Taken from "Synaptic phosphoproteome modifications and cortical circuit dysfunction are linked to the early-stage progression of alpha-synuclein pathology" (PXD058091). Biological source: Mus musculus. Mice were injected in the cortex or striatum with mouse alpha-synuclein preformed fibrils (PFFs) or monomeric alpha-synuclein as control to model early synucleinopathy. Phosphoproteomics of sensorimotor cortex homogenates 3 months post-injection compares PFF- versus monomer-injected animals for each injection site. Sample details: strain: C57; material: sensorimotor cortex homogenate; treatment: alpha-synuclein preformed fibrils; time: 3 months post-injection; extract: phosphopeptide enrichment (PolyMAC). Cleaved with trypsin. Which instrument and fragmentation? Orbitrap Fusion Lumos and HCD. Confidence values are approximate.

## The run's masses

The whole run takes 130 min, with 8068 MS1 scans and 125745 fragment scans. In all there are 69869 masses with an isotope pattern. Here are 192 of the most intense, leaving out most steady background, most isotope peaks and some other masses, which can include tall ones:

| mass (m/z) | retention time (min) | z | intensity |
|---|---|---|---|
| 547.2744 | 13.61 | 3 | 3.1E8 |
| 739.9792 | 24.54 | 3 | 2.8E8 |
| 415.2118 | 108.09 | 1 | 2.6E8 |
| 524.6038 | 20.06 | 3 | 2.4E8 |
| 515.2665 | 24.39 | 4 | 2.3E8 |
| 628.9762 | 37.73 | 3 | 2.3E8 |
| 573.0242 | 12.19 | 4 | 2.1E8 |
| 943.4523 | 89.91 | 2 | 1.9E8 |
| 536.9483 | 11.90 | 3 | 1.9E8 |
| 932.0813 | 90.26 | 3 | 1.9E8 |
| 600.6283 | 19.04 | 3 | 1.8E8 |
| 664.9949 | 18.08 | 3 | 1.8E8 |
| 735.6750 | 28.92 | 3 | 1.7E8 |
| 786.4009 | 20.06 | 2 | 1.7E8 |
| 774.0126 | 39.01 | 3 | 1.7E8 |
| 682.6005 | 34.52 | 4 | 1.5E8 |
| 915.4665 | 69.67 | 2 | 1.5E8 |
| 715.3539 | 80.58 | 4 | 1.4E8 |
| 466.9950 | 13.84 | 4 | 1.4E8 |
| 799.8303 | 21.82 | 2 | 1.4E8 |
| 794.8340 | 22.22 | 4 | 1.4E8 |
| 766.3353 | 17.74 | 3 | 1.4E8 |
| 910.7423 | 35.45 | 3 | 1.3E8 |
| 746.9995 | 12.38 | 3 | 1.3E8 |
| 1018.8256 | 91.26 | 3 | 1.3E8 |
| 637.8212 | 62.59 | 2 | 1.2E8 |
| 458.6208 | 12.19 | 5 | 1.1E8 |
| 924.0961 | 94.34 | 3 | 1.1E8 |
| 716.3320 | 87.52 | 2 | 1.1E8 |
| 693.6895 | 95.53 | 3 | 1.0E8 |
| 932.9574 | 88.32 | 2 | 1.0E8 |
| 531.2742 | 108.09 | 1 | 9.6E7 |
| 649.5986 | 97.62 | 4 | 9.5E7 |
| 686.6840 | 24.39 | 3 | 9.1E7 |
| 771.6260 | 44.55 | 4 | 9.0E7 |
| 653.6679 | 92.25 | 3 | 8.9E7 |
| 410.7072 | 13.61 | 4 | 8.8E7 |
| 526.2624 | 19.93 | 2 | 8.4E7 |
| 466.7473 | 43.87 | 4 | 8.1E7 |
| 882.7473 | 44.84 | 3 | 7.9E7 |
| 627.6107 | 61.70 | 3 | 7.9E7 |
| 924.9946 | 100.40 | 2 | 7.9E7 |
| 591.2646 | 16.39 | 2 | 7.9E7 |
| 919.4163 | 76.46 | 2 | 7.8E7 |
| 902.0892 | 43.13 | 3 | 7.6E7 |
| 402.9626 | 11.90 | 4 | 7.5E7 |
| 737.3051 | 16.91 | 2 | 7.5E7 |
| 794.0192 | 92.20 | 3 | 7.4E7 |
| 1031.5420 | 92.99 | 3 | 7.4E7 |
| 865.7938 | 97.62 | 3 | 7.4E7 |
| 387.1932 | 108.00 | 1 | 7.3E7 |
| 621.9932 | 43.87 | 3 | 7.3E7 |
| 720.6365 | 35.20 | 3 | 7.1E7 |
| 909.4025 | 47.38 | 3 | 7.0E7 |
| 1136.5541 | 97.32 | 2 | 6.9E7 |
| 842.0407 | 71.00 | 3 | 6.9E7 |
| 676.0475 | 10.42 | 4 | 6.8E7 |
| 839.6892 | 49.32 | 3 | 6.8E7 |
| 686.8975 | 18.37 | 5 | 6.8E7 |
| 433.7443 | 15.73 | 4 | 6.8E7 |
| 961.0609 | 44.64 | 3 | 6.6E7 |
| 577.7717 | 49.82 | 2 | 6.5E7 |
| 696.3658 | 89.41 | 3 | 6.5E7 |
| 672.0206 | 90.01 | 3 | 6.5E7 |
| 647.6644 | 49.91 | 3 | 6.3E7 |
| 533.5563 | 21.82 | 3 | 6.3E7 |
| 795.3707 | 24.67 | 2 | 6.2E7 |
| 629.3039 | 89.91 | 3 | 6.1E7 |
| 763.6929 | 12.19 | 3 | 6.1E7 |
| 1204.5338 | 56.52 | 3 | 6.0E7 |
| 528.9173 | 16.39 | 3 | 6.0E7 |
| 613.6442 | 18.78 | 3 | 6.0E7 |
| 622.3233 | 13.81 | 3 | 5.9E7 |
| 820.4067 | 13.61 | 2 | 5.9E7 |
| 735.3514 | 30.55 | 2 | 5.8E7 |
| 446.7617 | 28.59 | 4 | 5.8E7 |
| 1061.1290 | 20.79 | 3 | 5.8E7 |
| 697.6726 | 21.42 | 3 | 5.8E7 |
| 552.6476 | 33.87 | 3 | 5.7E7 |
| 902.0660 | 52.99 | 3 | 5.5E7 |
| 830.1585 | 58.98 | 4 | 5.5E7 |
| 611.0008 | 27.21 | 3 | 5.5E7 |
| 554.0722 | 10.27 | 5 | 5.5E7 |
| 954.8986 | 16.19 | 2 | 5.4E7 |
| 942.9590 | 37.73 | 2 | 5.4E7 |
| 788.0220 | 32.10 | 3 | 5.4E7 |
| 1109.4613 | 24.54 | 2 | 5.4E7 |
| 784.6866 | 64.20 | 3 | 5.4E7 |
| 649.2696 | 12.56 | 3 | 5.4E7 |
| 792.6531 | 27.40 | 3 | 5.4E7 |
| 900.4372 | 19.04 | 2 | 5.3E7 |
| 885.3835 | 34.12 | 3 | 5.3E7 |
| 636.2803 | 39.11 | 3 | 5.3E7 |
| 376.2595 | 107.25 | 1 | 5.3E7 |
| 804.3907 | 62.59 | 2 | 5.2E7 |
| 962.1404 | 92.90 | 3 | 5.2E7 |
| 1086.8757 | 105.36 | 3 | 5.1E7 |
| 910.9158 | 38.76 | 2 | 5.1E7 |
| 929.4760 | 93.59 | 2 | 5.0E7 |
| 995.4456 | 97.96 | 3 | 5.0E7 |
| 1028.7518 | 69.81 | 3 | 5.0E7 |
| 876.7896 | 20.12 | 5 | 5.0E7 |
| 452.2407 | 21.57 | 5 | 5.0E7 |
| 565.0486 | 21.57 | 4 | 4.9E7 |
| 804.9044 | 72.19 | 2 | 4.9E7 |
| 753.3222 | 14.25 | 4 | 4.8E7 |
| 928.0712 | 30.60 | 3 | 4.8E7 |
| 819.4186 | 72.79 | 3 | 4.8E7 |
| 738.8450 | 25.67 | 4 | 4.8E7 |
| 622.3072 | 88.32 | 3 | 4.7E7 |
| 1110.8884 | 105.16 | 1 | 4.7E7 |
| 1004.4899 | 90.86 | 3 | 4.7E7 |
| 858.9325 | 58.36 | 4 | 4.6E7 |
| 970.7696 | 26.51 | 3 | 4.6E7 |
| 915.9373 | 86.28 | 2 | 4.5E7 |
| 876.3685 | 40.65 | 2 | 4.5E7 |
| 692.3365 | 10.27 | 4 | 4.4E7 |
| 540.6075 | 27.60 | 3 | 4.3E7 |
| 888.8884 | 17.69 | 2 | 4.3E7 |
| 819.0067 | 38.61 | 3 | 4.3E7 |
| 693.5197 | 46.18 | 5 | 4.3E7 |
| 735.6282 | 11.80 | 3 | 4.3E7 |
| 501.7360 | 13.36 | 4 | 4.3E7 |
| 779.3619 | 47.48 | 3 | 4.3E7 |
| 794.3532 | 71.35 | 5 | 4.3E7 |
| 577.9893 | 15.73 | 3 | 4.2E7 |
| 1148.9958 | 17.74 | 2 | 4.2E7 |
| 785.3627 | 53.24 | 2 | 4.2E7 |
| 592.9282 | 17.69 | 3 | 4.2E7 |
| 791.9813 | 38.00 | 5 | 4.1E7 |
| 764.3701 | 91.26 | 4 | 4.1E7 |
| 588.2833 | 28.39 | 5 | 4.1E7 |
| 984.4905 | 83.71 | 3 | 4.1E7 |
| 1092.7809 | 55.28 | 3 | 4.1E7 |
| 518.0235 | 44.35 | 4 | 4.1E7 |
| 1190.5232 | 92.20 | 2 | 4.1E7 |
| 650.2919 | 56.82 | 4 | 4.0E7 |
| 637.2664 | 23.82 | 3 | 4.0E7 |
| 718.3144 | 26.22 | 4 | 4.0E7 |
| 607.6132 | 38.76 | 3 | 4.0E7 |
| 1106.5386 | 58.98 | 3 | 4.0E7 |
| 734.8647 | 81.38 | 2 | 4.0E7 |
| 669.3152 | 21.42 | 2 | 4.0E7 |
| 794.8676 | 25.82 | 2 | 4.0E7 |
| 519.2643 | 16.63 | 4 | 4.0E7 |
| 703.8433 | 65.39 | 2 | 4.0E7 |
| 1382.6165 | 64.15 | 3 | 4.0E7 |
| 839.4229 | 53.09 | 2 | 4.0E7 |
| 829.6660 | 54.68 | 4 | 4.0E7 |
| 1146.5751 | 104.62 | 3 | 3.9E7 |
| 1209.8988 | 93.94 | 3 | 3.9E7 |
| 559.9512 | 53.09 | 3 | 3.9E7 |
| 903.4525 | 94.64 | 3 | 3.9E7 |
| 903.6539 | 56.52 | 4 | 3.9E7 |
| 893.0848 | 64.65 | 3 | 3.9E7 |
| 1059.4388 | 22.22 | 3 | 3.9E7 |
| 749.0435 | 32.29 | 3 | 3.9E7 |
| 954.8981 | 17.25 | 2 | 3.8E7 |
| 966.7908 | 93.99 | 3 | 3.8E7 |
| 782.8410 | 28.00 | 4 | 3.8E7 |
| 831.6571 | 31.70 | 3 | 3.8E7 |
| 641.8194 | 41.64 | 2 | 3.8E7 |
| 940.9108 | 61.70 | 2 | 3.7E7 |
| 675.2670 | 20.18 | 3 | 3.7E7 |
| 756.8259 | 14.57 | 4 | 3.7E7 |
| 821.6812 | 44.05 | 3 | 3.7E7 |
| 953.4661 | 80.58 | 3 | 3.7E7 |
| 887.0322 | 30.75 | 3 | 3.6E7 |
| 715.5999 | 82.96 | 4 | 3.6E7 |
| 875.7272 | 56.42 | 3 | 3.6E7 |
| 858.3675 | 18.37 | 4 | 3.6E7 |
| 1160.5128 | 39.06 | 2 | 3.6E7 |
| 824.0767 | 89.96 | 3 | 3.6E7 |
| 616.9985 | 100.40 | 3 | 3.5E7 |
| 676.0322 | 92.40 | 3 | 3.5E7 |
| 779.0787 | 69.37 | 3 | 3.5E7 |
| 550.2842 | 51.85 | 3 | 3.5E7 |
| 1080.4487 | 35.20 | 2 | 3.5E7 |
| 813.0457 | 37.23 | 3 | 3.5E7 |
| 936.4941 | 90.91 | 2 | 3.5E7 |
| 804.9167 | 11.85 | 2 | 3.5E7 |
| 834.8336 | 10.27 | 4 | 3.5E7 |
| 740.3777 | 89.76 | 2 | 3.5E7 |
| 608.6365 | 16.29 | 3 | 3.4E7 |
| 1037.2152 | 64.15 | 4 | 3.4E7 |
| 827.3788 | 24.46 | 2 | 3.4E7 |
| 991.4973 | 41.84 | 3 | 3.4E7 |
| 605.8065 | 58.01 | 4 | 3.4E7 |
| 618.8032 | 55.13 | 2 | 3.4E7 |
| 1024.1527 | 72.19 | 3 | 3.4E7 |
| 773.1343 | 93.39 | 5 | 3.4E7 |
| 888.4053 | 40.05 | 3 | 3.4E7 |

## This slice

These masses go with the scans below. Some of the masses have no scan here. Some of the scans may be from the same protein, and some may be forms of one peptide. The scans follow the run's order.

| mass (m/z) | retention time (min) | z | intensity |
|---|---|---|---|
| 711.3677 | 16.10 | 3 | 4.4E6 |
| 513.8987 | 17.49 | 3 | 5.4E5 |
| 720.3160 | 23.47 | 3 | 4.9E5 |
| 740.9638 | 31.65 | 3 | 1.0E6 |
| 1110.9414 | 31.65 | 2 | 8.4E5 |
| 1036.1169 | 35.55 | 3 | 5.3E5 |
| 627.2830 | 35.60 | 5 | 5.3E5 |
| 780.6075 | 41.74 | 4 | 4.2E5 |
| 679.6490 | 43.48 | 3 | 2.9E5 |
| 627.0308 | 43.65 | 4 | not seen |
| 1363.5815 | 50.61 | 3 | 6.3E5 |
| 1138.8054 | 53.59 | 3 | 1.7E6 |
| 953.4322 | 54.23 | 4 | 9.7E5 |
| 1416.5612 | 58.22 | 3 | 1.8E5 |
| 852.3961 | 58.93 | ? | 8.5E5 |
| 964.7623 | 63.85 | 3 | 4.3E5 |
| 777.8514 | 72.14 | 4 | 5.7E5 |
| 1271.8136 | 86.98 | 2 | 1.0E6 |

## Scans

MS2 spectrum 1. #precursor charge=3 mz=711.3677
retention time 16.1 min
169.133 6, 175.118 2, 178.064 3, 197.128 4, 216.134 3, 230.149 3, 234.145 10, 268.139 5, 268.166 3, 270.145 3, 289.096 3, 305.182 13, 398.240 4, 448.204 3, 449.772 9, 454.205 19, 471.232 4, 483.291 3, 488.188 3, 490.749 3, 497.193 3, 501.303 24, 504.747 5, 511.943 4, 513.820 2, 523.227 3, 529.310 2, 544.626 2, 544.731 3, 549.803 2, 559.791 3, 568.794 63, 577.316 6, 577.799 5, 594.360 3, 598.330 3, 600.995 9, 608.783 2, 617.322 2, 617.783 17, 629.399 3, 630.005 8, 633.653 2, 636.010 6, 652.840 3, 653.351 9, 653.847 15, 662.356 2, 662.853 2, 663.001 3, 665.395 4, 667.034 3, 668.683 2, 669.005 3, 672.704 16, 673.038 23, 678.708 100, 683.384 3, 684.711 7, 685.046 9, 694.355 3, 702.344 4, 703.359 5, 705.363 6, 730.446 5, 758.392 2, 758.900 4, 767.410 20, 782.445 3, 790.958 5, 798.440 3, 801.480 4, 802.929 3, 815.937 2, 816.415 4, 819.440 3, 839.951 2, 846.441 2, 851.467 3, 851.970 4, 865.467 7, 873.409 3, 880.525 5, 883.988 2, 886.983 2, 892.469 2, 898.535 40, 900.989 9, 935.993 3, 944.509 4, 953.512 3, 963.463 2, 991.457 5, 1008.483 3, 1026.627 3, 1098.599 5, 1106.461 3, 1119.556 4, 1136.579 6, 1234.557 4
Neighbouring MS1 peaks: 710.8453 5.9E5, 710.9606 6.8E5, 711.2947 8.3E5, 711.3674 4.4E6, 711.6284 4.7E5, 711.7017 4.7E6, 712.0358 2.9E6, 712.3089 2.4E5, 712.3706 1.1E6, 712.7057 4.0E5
Marked peaks: internal PV-CO (169.133); internal PV (197.128); y_2-H2O (216.134); internal TK (230.149); y_2 (234.145); b_2 (268.139); internal PVA (268.166); internal PAT (270.145); y_3 (305.182); internal KPAT (398.240); b_8-H3PO4^2+ (448.204); y_9^2+ (449.772); b_4 (454.205); y_5-H2O (483.291); b_8-H2O^2+ (488.188); b_8^2+ (497.193); y_5 (501.303); b_9-H3PO4^2+ (504.747); y_10^2+ (513.820); b_5-H3PO4 (523.227); b_9-H2O^2+ (544.731); b_10-H3PO4^2+ (568.794); internal PATKPV (594.360); b_10-H2O^2+ (608.783); b_11-H3PO4^2+ (617.322); b_10^2+ (617.783); y_6 (629.399); b_12-H3PO4^2+ (652.840); parent-H3PO4^3+ (678.708); b_13-H3PO4^2+ (703.359); parent-H2O^3+ (705.363); y_7 (730.446); b_14-H3PO4^2+ (767.410); y_15-H3PO4^2+ (790.958); y_8 (801.480); b_15-H3PO4^2+ (815.937); y_15^2+ (839.951); b_16-H3PO4^2+ (865.467); y_9-H2O (880.525); y_17-H3PO4^2+ (883.988); y_9 (898.535); b_17-H3PO4^2+ (900.989); b_18-H3PO4^2+ (944.509); b_9-H3PO4 (1008.483); y_10 (1026.627); b_9 (1106.461); b_10-H3PO4 (1136.579); b_10 (1234.557)
ID: [Gln->pyro-Glu]-QRADS[Phospho]RESLKPATKPVASK (75%) / [Gln->pyro-Glu]-QRADSRES[Phospho]LKPATKPVASK (20%)
Same sequence; the site is what is uncertain.

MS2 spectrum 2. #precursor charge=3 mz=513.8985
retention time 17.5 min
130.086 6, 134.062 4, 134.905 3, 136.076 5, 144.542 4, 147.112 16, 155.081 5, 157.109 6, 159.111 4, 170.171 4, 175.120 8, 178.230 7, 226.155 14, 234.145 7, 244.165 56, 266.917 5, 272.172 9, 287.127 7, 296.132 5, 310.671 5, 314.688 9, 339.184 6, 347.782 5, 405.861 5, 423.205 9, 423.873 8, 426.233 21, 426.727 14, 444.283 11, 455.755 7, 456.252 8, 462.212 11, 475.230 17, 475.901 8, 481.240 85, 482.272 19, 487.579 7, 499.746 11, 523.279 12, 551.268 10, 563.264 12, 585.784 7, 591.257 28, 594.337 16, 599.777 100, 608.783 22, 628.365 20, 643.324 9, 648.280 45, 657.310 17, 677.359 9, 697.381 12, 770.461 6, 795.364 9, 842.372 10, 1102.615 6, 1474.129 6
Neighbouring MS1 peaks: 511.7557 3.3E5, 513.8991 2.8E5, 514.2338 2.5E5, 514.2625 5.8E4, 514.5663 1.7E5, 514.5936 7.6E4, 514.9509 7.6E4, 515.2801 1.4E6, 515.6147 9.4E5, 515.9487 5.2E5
Marked peaks: y_1-NH3 (130.086); y_1 (147.112); internal GP (155.081); y_2-H2O (226.155); y_2 (244.165); b_5-H2O^2+ (287.127); b_5^2+ (296.132); y_8-H3PO4^2+ (426.233); b_4 (462.212); parent-H3PO4^3+ (481.240); b_9^2+ (499.746); a_5 (563.264); b_5 (591.257); b_11-H3PO4^2+ (599.777); b_6 (648.280); y_6-H3PO4 (697.381); y_6 (795.364); b_8 (842.372)
ID: RMSSEGPPRMS[Phospho]PK (99%)

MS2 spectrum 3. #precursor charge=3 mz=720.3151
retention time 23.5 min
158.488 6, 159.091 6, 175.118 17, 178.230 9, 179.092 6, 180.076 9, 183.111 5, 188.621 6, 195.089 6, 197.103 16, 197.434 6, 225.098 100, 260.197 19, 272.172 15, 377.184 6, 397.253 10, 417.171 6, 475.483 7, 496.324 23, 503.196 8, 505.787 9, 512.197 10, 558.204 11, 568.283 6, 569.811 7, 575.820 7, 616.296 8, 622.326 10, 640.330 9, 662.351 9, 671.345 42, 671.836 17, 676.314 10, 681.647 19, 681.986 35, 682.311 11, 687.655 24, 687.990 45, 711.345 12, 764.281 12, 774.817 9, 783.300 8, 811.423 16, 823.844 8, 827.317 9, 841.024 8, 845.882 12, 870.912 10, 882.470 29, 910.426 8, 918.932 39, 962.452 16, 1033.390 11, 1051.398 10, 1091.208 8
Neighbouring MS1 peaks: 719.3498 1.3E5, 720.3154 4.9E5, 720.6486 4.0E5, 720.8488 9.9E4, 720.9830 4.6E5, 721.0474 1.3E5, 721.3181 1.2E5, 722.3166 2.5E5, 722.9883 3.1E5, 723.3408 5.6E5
Marked peaks: a_2 (197.103); b_2 (225.098); y_2 (260.197); y_3 (397.253); y_4 (496.324); y_9^2+ (505.787); internal PTEDD (558.204); y_11-H3PO4^2+ (575.820); y_11-NH3^2+ (616.296); y_12-H3PO4^2+ (640.330); parent-H3PO4^3+ (687.655); parent-H3PO4^3+ M+1 (687.990); b_7-H2O (764.281); y_7 (811.423); y_8 (882.470); y_17-H3PO4^2+ (918.932); y_18-H3PO4^2+ (962.452); b_10-H3PO4 (1051.398)
ID: HSPTEDDES[Phospho]AKAEADVHLK (75%) / HSPT[Phospho]EDDESAKAEADVHLK (25%)
Same sequence; the site is what is uncertain.

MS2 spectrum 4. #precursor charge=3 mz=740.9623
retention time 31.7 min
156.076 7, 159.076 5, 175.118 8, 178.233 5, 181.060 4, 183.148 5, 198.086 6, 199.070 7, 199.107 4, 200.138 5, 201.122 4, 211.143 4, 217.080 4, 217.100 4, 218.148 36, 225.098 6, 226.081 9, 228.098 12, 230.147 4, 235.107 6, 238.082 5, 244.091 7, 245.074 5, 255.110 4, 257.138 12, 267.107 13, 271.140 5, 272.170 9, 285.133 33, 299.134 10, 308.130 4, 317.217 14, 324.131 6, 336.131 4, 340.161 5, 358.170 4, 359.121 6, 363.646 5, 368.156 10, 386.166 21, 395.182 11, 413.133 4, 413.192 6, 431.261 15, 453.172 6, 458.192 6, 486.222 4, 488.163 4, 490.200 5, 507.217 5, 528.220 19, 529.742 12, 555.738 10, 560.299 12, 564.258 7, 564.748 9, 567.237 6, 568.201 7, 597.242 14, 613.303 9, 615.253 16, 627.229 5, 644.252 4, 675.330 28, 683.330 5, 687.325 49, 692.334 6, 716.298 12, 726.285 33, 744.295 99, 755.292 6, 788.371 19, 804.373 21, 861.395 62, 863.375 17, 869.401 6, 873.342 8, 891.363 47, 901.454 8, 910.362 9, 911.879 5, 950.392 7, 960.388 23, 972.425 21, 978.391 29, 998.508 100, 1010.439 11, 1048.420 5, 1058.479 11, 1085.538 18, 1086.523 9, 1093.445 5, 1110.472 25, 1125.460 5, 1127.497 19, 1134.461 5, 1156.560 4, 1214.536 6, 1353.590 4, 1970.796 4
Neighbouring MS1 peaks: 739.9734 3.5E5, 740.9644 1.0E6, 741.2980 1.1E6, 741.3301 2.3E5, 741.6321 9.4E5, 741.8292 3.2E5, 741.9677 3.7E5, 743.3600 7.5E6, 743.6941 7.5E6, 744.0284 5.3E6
Marked peaks: internal SE-H2O (199.070); y_2-H2O (200.138); y_2-NH3 (201.122); internal SE (217.080); y_2 (218.148); internal FS (235.107); internal QD (244.091); a_2 (257.138); b_2 (285.133); b_5^2+ (308.130); y_3 (317.217); internal DEN (359.121); b_6-H2O^2+ (363.646); b_3-H2O (395.182); b_3 (413.192); y_4 (431.261); internal DENV (458.192); y_9-H2O^2+ (486.222); internal EDEN (488.163); b_4 (528.220); y_10-H3PO4^2+ (529.742); y_5 (560.299); b_5-H2O (597.242); b_5 (615.253); y_6 (675.330); a_6 (716.298); b_6-H2O (726.285); b_6 (744.295); y_7 (804.373); y_8 (861.395); b_7 (891.363); b_8-H2O (960.388); y_9-NH3 (972.425); b_8 (978.391); y_10-H3PO4 (1058.479)
ID: HFQDSEFSSS[Phospho]QGEDENVAK (85%) / HFQDSEFSS[Phospho]SQGEDENVAK (10%)
Same sequence; the site is what is uncertain.

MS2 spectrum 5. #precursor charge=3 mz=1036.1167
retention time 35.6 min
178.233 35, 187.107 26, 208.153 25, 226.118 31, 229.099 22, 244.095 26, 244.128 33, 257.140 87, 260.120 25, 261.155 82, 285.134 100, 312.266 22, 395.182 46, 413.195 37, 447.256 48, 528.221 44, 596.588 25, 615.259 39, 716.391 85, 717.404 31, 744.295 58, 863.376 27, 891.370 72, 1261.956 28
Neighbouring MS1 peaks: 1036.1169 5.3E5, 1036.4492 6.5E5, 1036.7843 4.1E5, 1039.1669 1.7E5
Against scan 4, the neutral mass is about 885.46 Da heavier. The peaks in common include that scan's b_2, b_3, b_4, b_5, b_6 and b_7.
Marked peaks: internal SV (187.107); internal QD (244.095); y_2-NH3 (244.128); a_2 (257.140); y_2 (261.155); b_2 (285.134); b_3-H2O (395.182); b_3 (413.195); y_4 (447.256); b_4 (528.221); b_5 (615.259); y_7 (716.391); b_6 (744.295); b_7 (891.370)
ID: HFQDSEFSSSQGEDENVAKTS[Phospho]PTASVNK (60%) / HFQDSEFSSSQGEDENVAKT[Phospho]SPTASVNK (10%) / HFQDSEFS[Phospho]SSQGEDENVAKTSPTASVNK (5%) / HFQDSEFSS[Phospho]SQGEDENVAKTSPTASVNK (5%)
Same sequence; the site is what is uncertain.

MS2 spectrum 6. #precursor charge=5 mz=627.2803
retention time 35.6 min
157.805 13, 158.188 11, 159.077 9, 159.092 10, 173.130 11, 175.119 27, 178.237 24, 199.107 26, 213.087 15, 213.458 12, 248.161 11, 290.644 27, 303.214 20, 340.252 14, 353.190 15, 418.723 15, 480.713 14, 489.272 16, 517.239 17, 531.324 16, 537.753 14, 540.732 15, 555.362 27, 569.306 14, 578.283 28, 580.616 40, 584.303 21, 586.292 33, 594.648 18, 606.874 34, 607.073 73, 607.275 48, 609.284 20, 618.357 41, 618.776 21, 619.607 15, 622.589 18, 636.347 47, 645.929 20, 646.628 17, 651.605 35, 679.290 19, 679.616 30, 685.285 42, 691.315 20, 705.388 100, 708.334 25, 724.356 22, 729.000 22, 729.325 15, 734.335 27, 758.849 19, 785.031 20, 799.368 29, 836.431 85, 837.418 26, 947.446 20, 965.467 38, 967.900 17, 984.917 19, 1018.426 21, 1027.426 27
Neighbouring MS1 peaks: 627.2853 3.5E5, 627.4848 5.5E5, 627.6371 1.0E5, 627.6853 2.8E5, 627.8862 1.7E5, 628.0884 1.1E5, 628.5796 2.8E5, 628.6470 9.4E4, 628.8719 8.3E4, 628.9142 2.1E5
Marked peaks: none made
ID: unidentified

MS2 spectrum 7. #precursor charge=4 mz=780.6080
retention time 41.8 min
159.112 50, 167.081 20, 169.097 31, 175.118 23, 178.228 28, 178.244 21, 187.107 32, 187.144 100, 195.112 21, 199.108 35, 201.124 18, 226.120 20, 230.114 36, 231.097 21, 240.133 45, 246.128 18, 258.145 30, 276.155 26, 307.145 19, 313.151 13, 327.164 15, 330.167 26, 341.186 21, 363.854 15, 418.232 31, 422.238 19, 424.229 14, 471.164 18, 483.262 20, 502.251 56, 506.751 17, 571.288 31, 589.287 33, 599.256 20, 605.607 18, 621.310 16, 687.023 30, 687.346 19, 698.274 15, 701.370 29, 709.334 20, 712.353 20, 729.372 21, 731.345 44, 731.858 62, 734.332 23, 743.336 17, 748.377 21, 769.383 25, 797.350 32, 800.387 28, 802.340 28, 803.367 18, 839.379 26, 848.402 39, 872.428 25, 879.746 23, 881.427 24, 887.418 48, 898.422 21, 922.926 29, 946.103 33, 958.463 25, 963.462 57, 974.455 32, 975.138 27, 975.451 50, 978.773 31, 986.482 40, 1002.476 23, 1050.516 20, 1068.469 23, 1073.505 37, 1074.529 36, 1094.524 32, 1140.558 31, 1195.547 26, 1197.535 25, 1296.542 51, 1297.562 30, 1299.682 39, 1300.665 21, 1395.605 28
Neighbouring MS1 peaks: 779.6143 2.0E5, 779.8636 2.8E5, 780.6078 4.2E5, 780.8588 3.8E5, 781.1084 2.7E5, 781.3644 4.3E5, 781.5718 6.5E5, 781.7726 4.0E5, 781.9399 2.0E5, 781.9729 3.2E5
Marked peaks: a_2 (159.112); b_2-H2O (169.097); b_2 (187.107); b_3-H2O (240.133); b_3 (258.145); y_2 (276.155); y_4 (502.251); b_16-H2O^2+ (769.383); b_8 (800.387); y_7-H3PO4 (802.340); b_9 (887.418); b_10 (986.482); b_11 (1073.505); y_11-H3PO4 (1296.542); y_12-H3PO4 (1395.605)
ID: VSAEGEARSVSPGVTQAVVEEHC[Carbamidomethyl]AS[Phospho]PEEK (80%)

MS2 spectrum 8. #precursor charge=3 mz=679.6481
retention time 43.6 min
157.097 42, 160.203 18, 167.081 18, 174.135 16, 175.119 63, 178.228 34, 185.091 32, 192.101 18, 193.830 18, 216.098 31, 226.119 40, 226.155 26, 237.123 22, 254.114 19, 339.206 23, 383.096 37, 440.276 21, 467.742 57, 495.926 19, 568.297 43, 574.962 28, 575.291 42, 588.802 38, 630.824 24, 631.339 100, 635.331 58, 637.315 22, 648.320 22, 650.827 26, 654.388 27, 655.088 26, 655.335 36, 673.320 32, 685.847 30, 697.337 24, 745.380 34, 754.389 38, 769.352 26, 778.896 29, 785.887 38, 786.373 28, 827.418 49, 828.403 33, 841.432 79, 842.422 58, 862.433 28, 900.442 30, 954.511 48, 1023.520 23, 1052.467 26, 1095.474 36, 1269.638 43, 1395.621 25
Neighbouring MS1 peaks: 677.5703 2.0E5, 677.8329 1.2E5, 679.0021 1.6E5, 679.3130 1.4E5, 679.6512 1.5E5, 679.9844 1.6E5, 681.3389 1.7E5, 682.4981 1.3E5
Marked peaks: y_1 (175.119); b_2 (216.098); b_3 (383.096); y_3 (440.276); y_6 (754.389); y_14^2+ (778.896); y_15^2+ (827.418); y_7 (841.432); y_8 (954.511); y_11 (1269.638)
ID: TNS[Phospho]PSISPSMLSNAEHKR with an M+1 precursor (95%)

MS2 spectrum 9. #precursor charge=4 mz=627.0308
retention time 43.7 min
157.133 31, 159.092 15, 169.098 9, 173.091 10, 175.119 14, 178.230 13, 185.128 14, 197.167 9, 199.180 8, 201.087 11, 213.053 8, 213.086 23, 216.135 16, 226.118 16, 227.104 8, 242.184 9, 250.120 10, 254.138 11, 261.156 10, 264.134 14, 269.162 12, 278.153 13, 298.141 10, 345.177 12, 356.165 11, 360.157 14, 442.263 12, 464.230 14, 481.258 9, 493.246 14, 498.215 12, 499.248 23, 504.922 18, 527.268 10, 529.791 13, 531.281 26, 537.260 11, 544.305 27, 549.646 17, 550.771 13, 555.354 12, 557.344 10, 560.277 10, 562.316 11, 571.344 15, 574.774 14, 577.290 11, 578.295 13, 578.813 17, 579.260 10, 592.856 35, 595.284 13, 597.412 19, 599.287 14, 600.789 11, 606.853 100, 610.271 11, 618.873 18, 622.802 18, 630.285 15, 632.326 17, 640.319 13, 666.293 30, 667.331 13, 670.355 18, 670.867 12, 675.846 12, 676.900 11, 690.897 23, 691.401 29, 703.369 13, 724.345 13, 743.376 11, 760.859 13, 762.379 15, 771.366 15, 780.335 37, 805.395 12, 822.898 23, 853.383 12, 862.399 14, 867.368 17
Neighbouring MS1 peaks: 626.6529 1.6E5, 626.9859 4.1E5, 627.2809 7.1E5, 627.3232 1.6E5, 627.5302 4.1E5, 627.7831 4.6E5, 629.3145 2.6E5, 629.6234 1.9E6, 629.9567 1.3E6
Marked peaks: W immonium (159.092); b_2 (242.184); y_2 (278.153); b_4 (442.263); y_3 (464.230); b_5 (555.354); y_4 (579.260); y_5 (666.293); y_6 (780.335); y_7 (867.368)
ID: KIAELEEERS[Phospho]QGSTSNSDWMK (40%) / KIAELEEERSQGS[Phospho]TSNSDWMK (40%) / KIAELEEERSQGST[Phospho]SNSDWMK (5%)
Same sequence; the site is what is uncertain.

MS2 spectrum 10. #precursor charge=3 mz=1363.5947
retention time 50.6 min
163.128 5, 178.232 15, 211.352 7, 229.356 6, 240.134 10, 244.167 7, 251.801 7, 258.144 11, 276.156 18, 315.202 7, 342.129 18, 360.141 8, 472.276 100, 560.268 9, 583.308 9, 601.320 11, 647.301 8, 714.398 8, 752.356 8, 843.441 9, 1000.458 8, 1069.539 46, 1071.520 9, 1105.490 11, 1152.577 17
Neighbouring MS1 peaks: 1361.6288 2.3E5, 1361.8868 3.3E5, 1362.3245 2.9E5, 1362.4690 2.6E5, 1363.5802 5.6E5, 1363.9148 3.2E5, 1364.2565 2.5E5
Marked peaks: y_2-H2O (258.144); y_2 (276.156); internal VSK (315.202); b_3-H2O (342.129); b_3 (360.141); y_4 (472.276); y_5-H2O (583.308); y_5 (601.320); y_6 (714.398); y_7 (843.441); b_10-H2O (1000.458); y_9 (1069.539); b_11 (1105.490); y_10-H3PO4 (1152.577)
ID: ETEVSKGSAESPDEGITTTEGEGEC[Carbamidomethyl]EQT[Phospho]PEELEPVEK with an M+1 precursor (60%) / ETEVSKGSAES[Phospho]PDEGITTTEGEGEC[Carbamidomethyl]EQTPEELEPVEK with an M+1 precursor (10%)
Same sequence; the site is what is uncertain.

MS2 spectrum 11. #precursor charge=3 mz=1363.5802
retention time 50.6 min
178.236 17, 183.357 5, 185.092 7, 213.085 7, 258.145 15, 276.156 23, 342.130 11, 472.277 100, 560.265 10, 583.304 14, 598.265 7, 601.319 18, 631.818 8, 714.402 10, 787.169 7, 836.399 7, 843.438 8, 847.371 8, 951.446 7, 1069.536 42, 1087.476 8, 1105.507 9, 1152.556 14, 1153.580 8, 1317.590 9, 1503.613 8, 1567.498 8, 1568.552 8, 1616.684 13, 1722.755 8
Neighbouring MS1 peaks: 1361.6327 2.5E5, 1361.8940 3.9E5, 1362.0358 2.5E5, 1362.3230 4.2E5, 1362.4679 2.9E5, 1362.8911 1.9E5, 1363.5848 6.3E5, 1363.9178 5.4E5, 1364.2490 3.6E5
Marked peaks: internal SP (185.092); b_2-H2O (213.085); y_2-H2O (258.145); y_2 (276.156); b_3-H2O (342.130); y_4 (472.277); y_5-H2O (583.304); y_5 (601.319); y_6 (714.402); y_7 (843.438); b_19-H2O^2+ (951.446); y_9 (1069.536); b_11-H2O (1087.476); b_11 (1105.507); y_10-H3PO4 (1152.556); b_13 (1317.590); y_32-H3PO4^2+ (1722.755)
ID: ETEVSKGSAESPDEGITTTEGEGEC[Carbamidomethyl]EQT[Phospho]PEELEPVEK with an M+1 precursor (35%) / ETEVSKGSAESPDEGITTT[Phospho]EGEGEC[Carbamidomethyl]EQTPEELEPVEK with an M+1 precursor (10%) / ETEVSKGSAESPDEGIT[Phospho]TTEGEGEC[Carbamidomethyl]EQTPEELEPVEK with an M+1 precursor (10%) / ETEVSKGSAESPDEGITT[Phospho]TEGEGEC[Carbamidomethyl]EQTPEELEPVEK with an M+1 precursor (10%)
Same sequence; the site is what is uncertain.

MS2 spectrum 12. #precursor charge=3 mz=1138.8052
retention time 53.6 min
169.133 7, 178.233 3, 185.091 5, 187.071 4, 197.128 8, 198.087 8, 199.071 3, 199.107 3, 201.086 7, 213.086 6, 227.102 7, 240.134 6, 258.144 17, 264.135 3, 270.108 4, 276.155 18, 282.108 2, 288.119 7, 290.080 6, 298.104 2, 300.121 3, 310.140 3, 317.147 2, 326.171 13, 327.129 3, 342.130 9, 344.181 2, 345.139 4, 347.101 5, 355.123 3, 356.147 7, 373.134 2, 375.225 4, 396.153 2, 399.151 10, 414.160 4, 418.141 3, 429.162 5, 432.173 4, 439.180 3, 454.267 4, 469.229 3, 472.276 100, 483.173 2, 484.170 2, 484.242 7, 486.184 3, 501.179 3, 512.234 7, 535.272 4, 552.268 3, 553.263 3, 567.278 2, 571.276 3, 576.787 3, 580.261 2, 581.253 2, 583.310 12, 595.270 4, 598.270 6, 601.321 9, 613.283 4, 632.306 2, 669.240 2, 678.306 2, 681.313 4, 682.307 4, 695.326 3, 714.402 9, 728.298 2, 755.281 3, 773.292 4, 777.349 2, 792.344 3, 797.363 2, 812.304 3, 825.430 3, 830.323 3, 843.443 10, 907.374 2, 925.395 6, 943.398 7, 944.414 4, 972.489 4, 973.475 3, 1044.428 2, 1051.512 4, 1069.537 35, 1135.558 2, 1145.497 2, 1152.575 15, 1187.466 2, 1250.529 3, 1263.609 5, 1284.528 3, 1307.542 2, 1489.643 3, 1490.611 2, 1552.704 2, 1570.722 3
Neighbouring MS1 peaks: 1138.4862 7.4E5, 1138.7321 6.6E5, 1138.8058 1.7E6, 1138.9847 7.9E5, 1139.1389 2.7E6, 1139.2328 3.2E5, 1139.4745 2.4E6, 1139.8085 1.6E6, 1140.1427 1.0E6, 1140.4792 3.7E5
Marked peaks: internal PV-CO (169.133); internal SP (185.091); internal EG (187.071); internal PV (197.128); b_3-H2O (198.087); internal PE-CO (199.107); internal AE (201.086); internal PD (213.086); internal PE (227.102); y_2-H2O (258.144); internal SAE-H2O (270.108); y_2 (276.155); internal SPD-H2O (282.108); internal SAE (288.119); internal EC[Carbamidomethyl] (290.080); internal SPD (300.121); a_4 (317.147); internal EPV (326.171); b_4-H2O (327.129); internal PDE (342.130); b_4 (345.139); internal GEC[Carbamidomethyl] (347.101); internal PEE (356.147); internal EGEG (373.134); y_3 (375.225); internal PDEG (399.151); b_5-H2O (414.160); internal C[Carbamidomethyl]EQ (418.141); internal ESPD (429.162); b_5 (432.173); y_4-H2O (454.267); internal PEEL (469.229); y_4 (472.276); internal PDEGI (512.234); y_9^2+ (535.272); y_10-H3PO4^2+ (576.787); y_5-H2O (583.310); internal PEELE (598.270); y_5 (601.321); internal PDEGIT (613.283); internal PEELEP (695.326); y_6 (714.402); b_8-H2O (755.281); b_8 (773.292); b_9-H2O (812.304); y_7-H2O (825.430); b_9 (830.323); y_7 (843.443); b_10-H2O (925.395); b_10 (943.398); y_8 (972.489); y_9 (1069.537); b_12 (1145.497); y_10-H3PO4 (1152.575); y_22-NH3^2+ (1284.528); y_12-H2O (1489.643); y_12-NH3 (1490.611)
ID: GSAESPDEGITTTEGEGEC[Carbamidomethyl]EQT[Phospho]PEELEPVEK (99%)

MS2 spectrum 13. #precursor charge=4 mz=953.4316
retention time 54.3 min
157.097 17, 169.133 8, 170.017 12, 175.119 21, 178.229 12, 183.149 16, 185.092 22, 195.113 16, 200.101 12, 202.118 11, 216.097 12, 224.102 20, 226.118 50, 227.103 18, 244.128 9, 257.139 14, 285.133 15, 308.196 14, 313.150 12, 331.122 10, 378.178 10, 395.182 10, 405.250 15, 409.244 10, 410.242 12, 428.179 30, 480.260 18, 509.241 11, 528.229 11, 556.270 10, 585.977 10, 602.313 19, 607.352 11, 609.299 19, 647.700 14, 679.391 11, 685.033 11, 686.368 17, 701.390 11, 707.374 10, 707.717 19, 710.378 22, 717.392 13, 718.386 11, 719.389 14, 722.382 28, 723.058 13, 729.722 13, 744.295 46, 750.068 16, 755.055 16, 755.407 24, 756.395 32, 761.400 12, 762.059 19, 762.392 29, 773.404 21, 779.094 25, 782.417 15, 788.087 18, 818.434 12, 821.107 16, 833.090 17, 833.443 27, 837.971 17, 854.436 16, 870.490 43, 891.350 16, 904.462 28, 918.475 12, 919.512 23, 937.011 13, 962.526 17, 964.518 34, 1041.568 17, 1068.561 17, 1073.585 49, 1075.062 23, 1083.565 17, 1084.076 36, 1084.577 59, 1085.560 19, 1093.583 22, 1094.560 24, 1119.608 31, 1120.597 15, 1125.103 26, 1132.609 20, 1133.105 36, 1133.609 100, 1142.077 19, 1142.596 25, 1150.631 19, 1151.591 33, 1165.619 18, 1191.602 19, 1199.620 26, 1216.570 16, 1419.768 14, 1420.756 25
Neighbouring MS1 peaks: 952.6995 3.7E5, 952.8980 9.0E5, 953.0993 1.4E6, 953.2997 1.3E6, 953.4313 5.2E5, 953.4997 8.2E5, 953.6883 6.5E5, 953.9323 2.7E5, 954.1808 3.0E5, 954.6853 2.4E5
Marked peaks: y_1 (175.119); a_2 (257.139); b_2 (285.133); internal QDS (331.122); b_3-H2O (395.182); y_4 (480.260); b_4 (528.229); y_5 (609.299); y_13-H2O^2+ (701.390); y_13^2+ (710.378); y_6 (722.382); b_6 (744.295); y_7-NH3 (833.443); b_7 (891.350); y_8 (964.518); y_20^2+ (1075.062); y_10-H2O (1132.609); y_10-NH3 (1133.609); y_10 (1150.631); y_13 (1419.768)
ID: HFQDSEFS[Phospho]SSQGEDENVAKTSPTASVNKIEYAAR with an M+1 precursor (35%) / HFQDSEFSS[Phospho]SQGEDENVAKTSPTASVNKIEYAAR with an M+1 precursor (25%) / HFQDSEFSSS[Phospho]QGEDENVAKTSPTASVNKIEYAAR with an M+1 precursor (20%)
Same sequence; the site is what is uncertain.

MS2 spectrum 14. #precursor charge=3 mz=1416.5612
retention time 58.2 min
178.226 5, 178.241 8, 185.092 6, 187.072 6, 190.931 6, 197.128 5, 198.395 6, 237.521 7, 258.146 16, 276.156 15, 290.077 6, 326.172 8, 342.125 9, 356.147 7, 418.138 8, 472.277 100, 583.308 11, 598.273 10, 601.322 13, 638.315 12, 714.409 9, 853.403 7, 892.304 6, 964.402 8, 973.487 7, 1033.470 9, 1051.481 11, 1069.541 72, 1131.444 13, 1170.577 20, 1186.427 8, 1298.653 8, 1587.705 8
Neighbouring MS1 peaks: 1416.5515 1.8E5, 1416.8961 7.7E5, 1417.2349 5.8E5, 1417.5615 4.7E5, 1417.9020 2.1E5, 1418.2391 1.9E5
Marked peaks: none made
ID: no confident match

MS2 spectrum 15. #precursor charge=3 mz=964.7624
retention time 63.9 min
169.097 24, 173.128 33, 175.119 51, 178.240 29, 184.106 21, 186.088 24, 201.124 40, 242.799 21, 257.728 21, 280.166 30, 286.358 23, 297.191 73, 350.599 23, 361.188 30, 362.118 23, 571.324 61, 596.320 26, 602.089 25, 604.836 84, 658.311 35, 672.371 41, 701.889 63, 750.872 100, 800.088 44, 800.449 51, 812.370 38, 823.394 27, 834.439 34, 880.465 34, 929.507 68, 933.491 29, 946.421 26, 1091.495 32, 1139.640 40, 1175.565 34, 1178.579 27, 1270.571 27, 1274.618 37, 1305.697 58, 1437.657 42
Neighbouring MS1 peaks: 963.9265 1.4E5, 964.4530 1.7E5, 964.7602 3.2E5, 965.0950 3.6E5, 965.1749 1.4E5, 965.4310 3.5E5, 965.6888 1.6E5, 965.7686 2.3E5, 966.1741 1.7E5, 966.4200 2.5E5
Marked peaks: internal PA (169.097); a_2 (173.128); y_1 (175.119); b_2 (201.124); b_3-H2O (280.166); internal PAK (297.191); y_3 (361.188); y_5 (571.324); y_11-H3PO4^2+ (604.836); y_6 (672.371); y_13-H3PO4^2+ (701.889); y_13^2+ (750.872); y_7 (800.449); y_8 (929.507); y_10 (1139.640); y_12-H3PO4 (1305.697)
ID: LSPAKS[Phospho]PSLS[Phospho]PS[Phospho]PPS[Phospho]PIEKTPLGER (45%) / LSPAKS[Phospho]PS[Phospho]LS[Phospho]PSPPS[Phospho]PIEKTPLGER (15%) / LSPAKS[Phospho]PS[Phospho]LSPS[Phospho]PPS[Phospho]PIEKTPLGER (10%) / LSPAKSPS[Phospho]LS[Phospho]PS[Phospho]PPS[Phospho]PIEKTPLGER (10%)
Same sequence; the site is what is uncertain.

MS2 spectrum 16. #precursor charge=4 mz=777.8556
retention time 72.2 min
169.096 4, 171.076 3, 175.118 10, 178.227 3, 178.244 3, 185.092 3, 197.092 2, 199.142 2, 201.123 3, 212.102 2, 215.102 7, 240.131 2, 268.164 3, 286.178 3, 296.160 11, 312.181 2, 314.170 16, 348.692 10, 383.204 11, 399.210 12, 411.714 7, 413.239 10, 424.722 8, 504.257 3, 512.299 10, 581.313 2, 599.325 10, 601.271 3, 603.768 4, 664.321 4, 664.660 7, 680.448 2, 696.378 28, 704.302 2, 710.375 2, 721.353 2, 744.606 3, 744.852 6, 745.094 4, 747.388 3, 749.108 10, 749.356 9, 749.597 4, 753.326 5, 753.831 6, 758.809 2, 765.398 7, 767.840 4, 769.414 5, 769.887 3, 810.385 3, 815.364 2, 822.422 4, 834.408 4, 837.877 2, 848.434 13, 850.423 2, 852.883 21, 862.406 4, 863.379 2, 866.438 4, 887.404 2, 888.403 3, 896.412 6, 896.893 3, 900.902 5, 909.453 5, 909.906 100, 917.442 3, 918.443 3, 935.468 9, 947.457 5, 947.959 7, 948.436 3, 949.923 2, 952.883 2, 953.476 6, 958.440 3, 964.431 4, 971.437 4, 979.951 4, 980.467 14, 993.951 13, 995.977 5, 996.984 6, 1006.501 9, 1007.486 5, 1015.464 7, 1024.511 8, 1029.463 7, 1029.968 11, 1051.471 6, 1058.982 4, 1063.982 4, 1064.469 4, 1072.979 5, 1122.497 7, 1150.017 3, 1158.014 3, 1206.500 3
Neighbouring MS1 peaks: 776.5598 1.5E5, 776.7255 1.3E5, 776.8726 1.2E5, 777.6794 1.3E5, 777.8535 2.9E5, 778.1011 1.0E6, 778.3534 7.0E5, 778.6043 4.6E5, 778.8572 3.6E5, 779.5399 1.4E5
Marked peaks: y_1 (175.118); y_2 (312.181); y_6^2+ (348.692); y_7-H3PO4^2+ (383.204); y_3 (399.210); y_4 (512.299); y_5-H2O (581.313); y_5 (599.325); y_6 (696.378); y_22^3+ (753.326); y_7-H3PO4 (765.398); y_7 (863.379); y_8-H3PO4 (866.438); y_9-H3PO4 (953.476); y_8 (964.431); y_10-H3PO4 (1024.511); y_9 (1051.471); y_10 (1122.497)
ID: AT[Phospho]VVVEATEPEPSGSIGNPAASTS[Phospho]PSLSHR (45%) / ATVVVEAT[Phospho]EPEPSGSIGNPAASTS[Phospho]PSLSHR (20%) / ATVVVEATEPEPSGS[Phospho]IGNPAASTS[Phospho]PSLSHR (10%) / ATVVVEATEPEPS[Phospho]GSIGNPAASTS[Phospho]PSLSHR (10%)
Same sequence; the site is what is uncertain.

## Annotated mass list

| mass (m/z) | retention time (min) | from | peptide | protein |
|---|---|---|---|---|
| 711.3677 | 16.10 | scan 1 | [Gln->pyro-Glu]-QRADS[Phospho]RESLKPATKPVASK (site uncertain) | Map1b |
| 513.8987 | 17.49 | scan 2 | RMSSEGPPRMS[Phospho]PK | Atxn2 |
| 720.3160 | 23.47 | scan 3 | HSPTEDDES[Phospho]AKAEADVHLK (site uncertain) | Map1b |
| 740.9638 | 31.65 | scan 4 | HFQDSEFSSS[Phospho]QGEDENVAK (site uncertain) | Fam169a |
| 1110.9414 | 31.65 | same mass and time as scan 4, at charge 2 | HFQDSEFSSS[Phospho]QGEDENVAK (site uncertain) | Fam169a |
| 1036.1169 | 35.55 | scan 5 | HFQDSEFSSSQGEDENVAKTS[Phospho]PTASVNK (site uncertain) | Fam169a |
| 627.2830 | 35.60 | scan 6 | no label | - |
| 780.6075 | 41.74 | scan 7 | VSAEGEARSVSPGVTQAVVEEHC[Carbamidomethyl]AS[Phospho]PEEK (uncertain) | Map1b, if the peptide is right |
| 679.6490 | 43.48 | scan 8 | TNS[Phospho]PSISPSMLSNAEHKR with an M+1 precursor | Atxn2 |
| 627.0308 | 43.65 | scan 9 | KIAELEEERS[Phospho]QGSTSNSDWMK (site uncertain) | Map1b |
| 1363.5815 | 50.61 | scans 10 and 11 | ETEVSKGSAESPDEGITTTEGEGEC[Carbamidomethyl]EQT[Phospho]PEELEPVEK with an M+1 precursor (uncertain) | Map1b, if the peptide is right |
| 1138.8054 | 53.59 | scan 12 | GSAESPDEGITTTEGEGEC[Carbamidomethyl]EQT[Phospho]PEELEPVEK | Map1b |
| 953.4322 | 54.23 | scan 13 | HFQDSEFS[Phospho]SSQGEDENVAKTSPTASVNKIEYAAR with an M+1 precursor (site uncertain) | Fam169a |
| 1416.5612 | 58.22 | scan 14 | no label | - |
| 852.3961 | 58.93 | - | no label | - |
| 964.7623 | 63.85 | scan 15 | LSPAKS[Phospho]PSLS[Phospho]PS[Phospho]PPS[Phospho]PIEKTPLGER (only a guess) | Map1b, if the peptide is right |
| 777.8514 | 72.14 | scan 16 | AT[Phospho]VVVEATEPEPSGSIGNPAASTS[Phospho]PSLSHR (site uncertain) | Map1b |
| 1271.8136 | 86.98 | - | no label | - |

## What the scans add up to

- Scans 1, 3, 9, 12 and 16: 5 peptides of Microtubule-associated protein 1B (Map1b, P14873). These scans cover residues 2-31, 327-347, 537-555, 884-914 and 966-984 of its 2464 residues. Scans 7, 10, 11 and 15 may belong here too.
- Scans 2 and 8: 2 peptides of Ataxin-2 (Atxn2, O70305). These scans cover residues 583-595 and 830-847 of its 1285 residues.
- Scans 4, 5 and 13: 3 peptides of Soluble lamin-associated protein of 75 kDa (Fam169a, Q5XG69). These scans cover residues 339-372 of its 665 residues.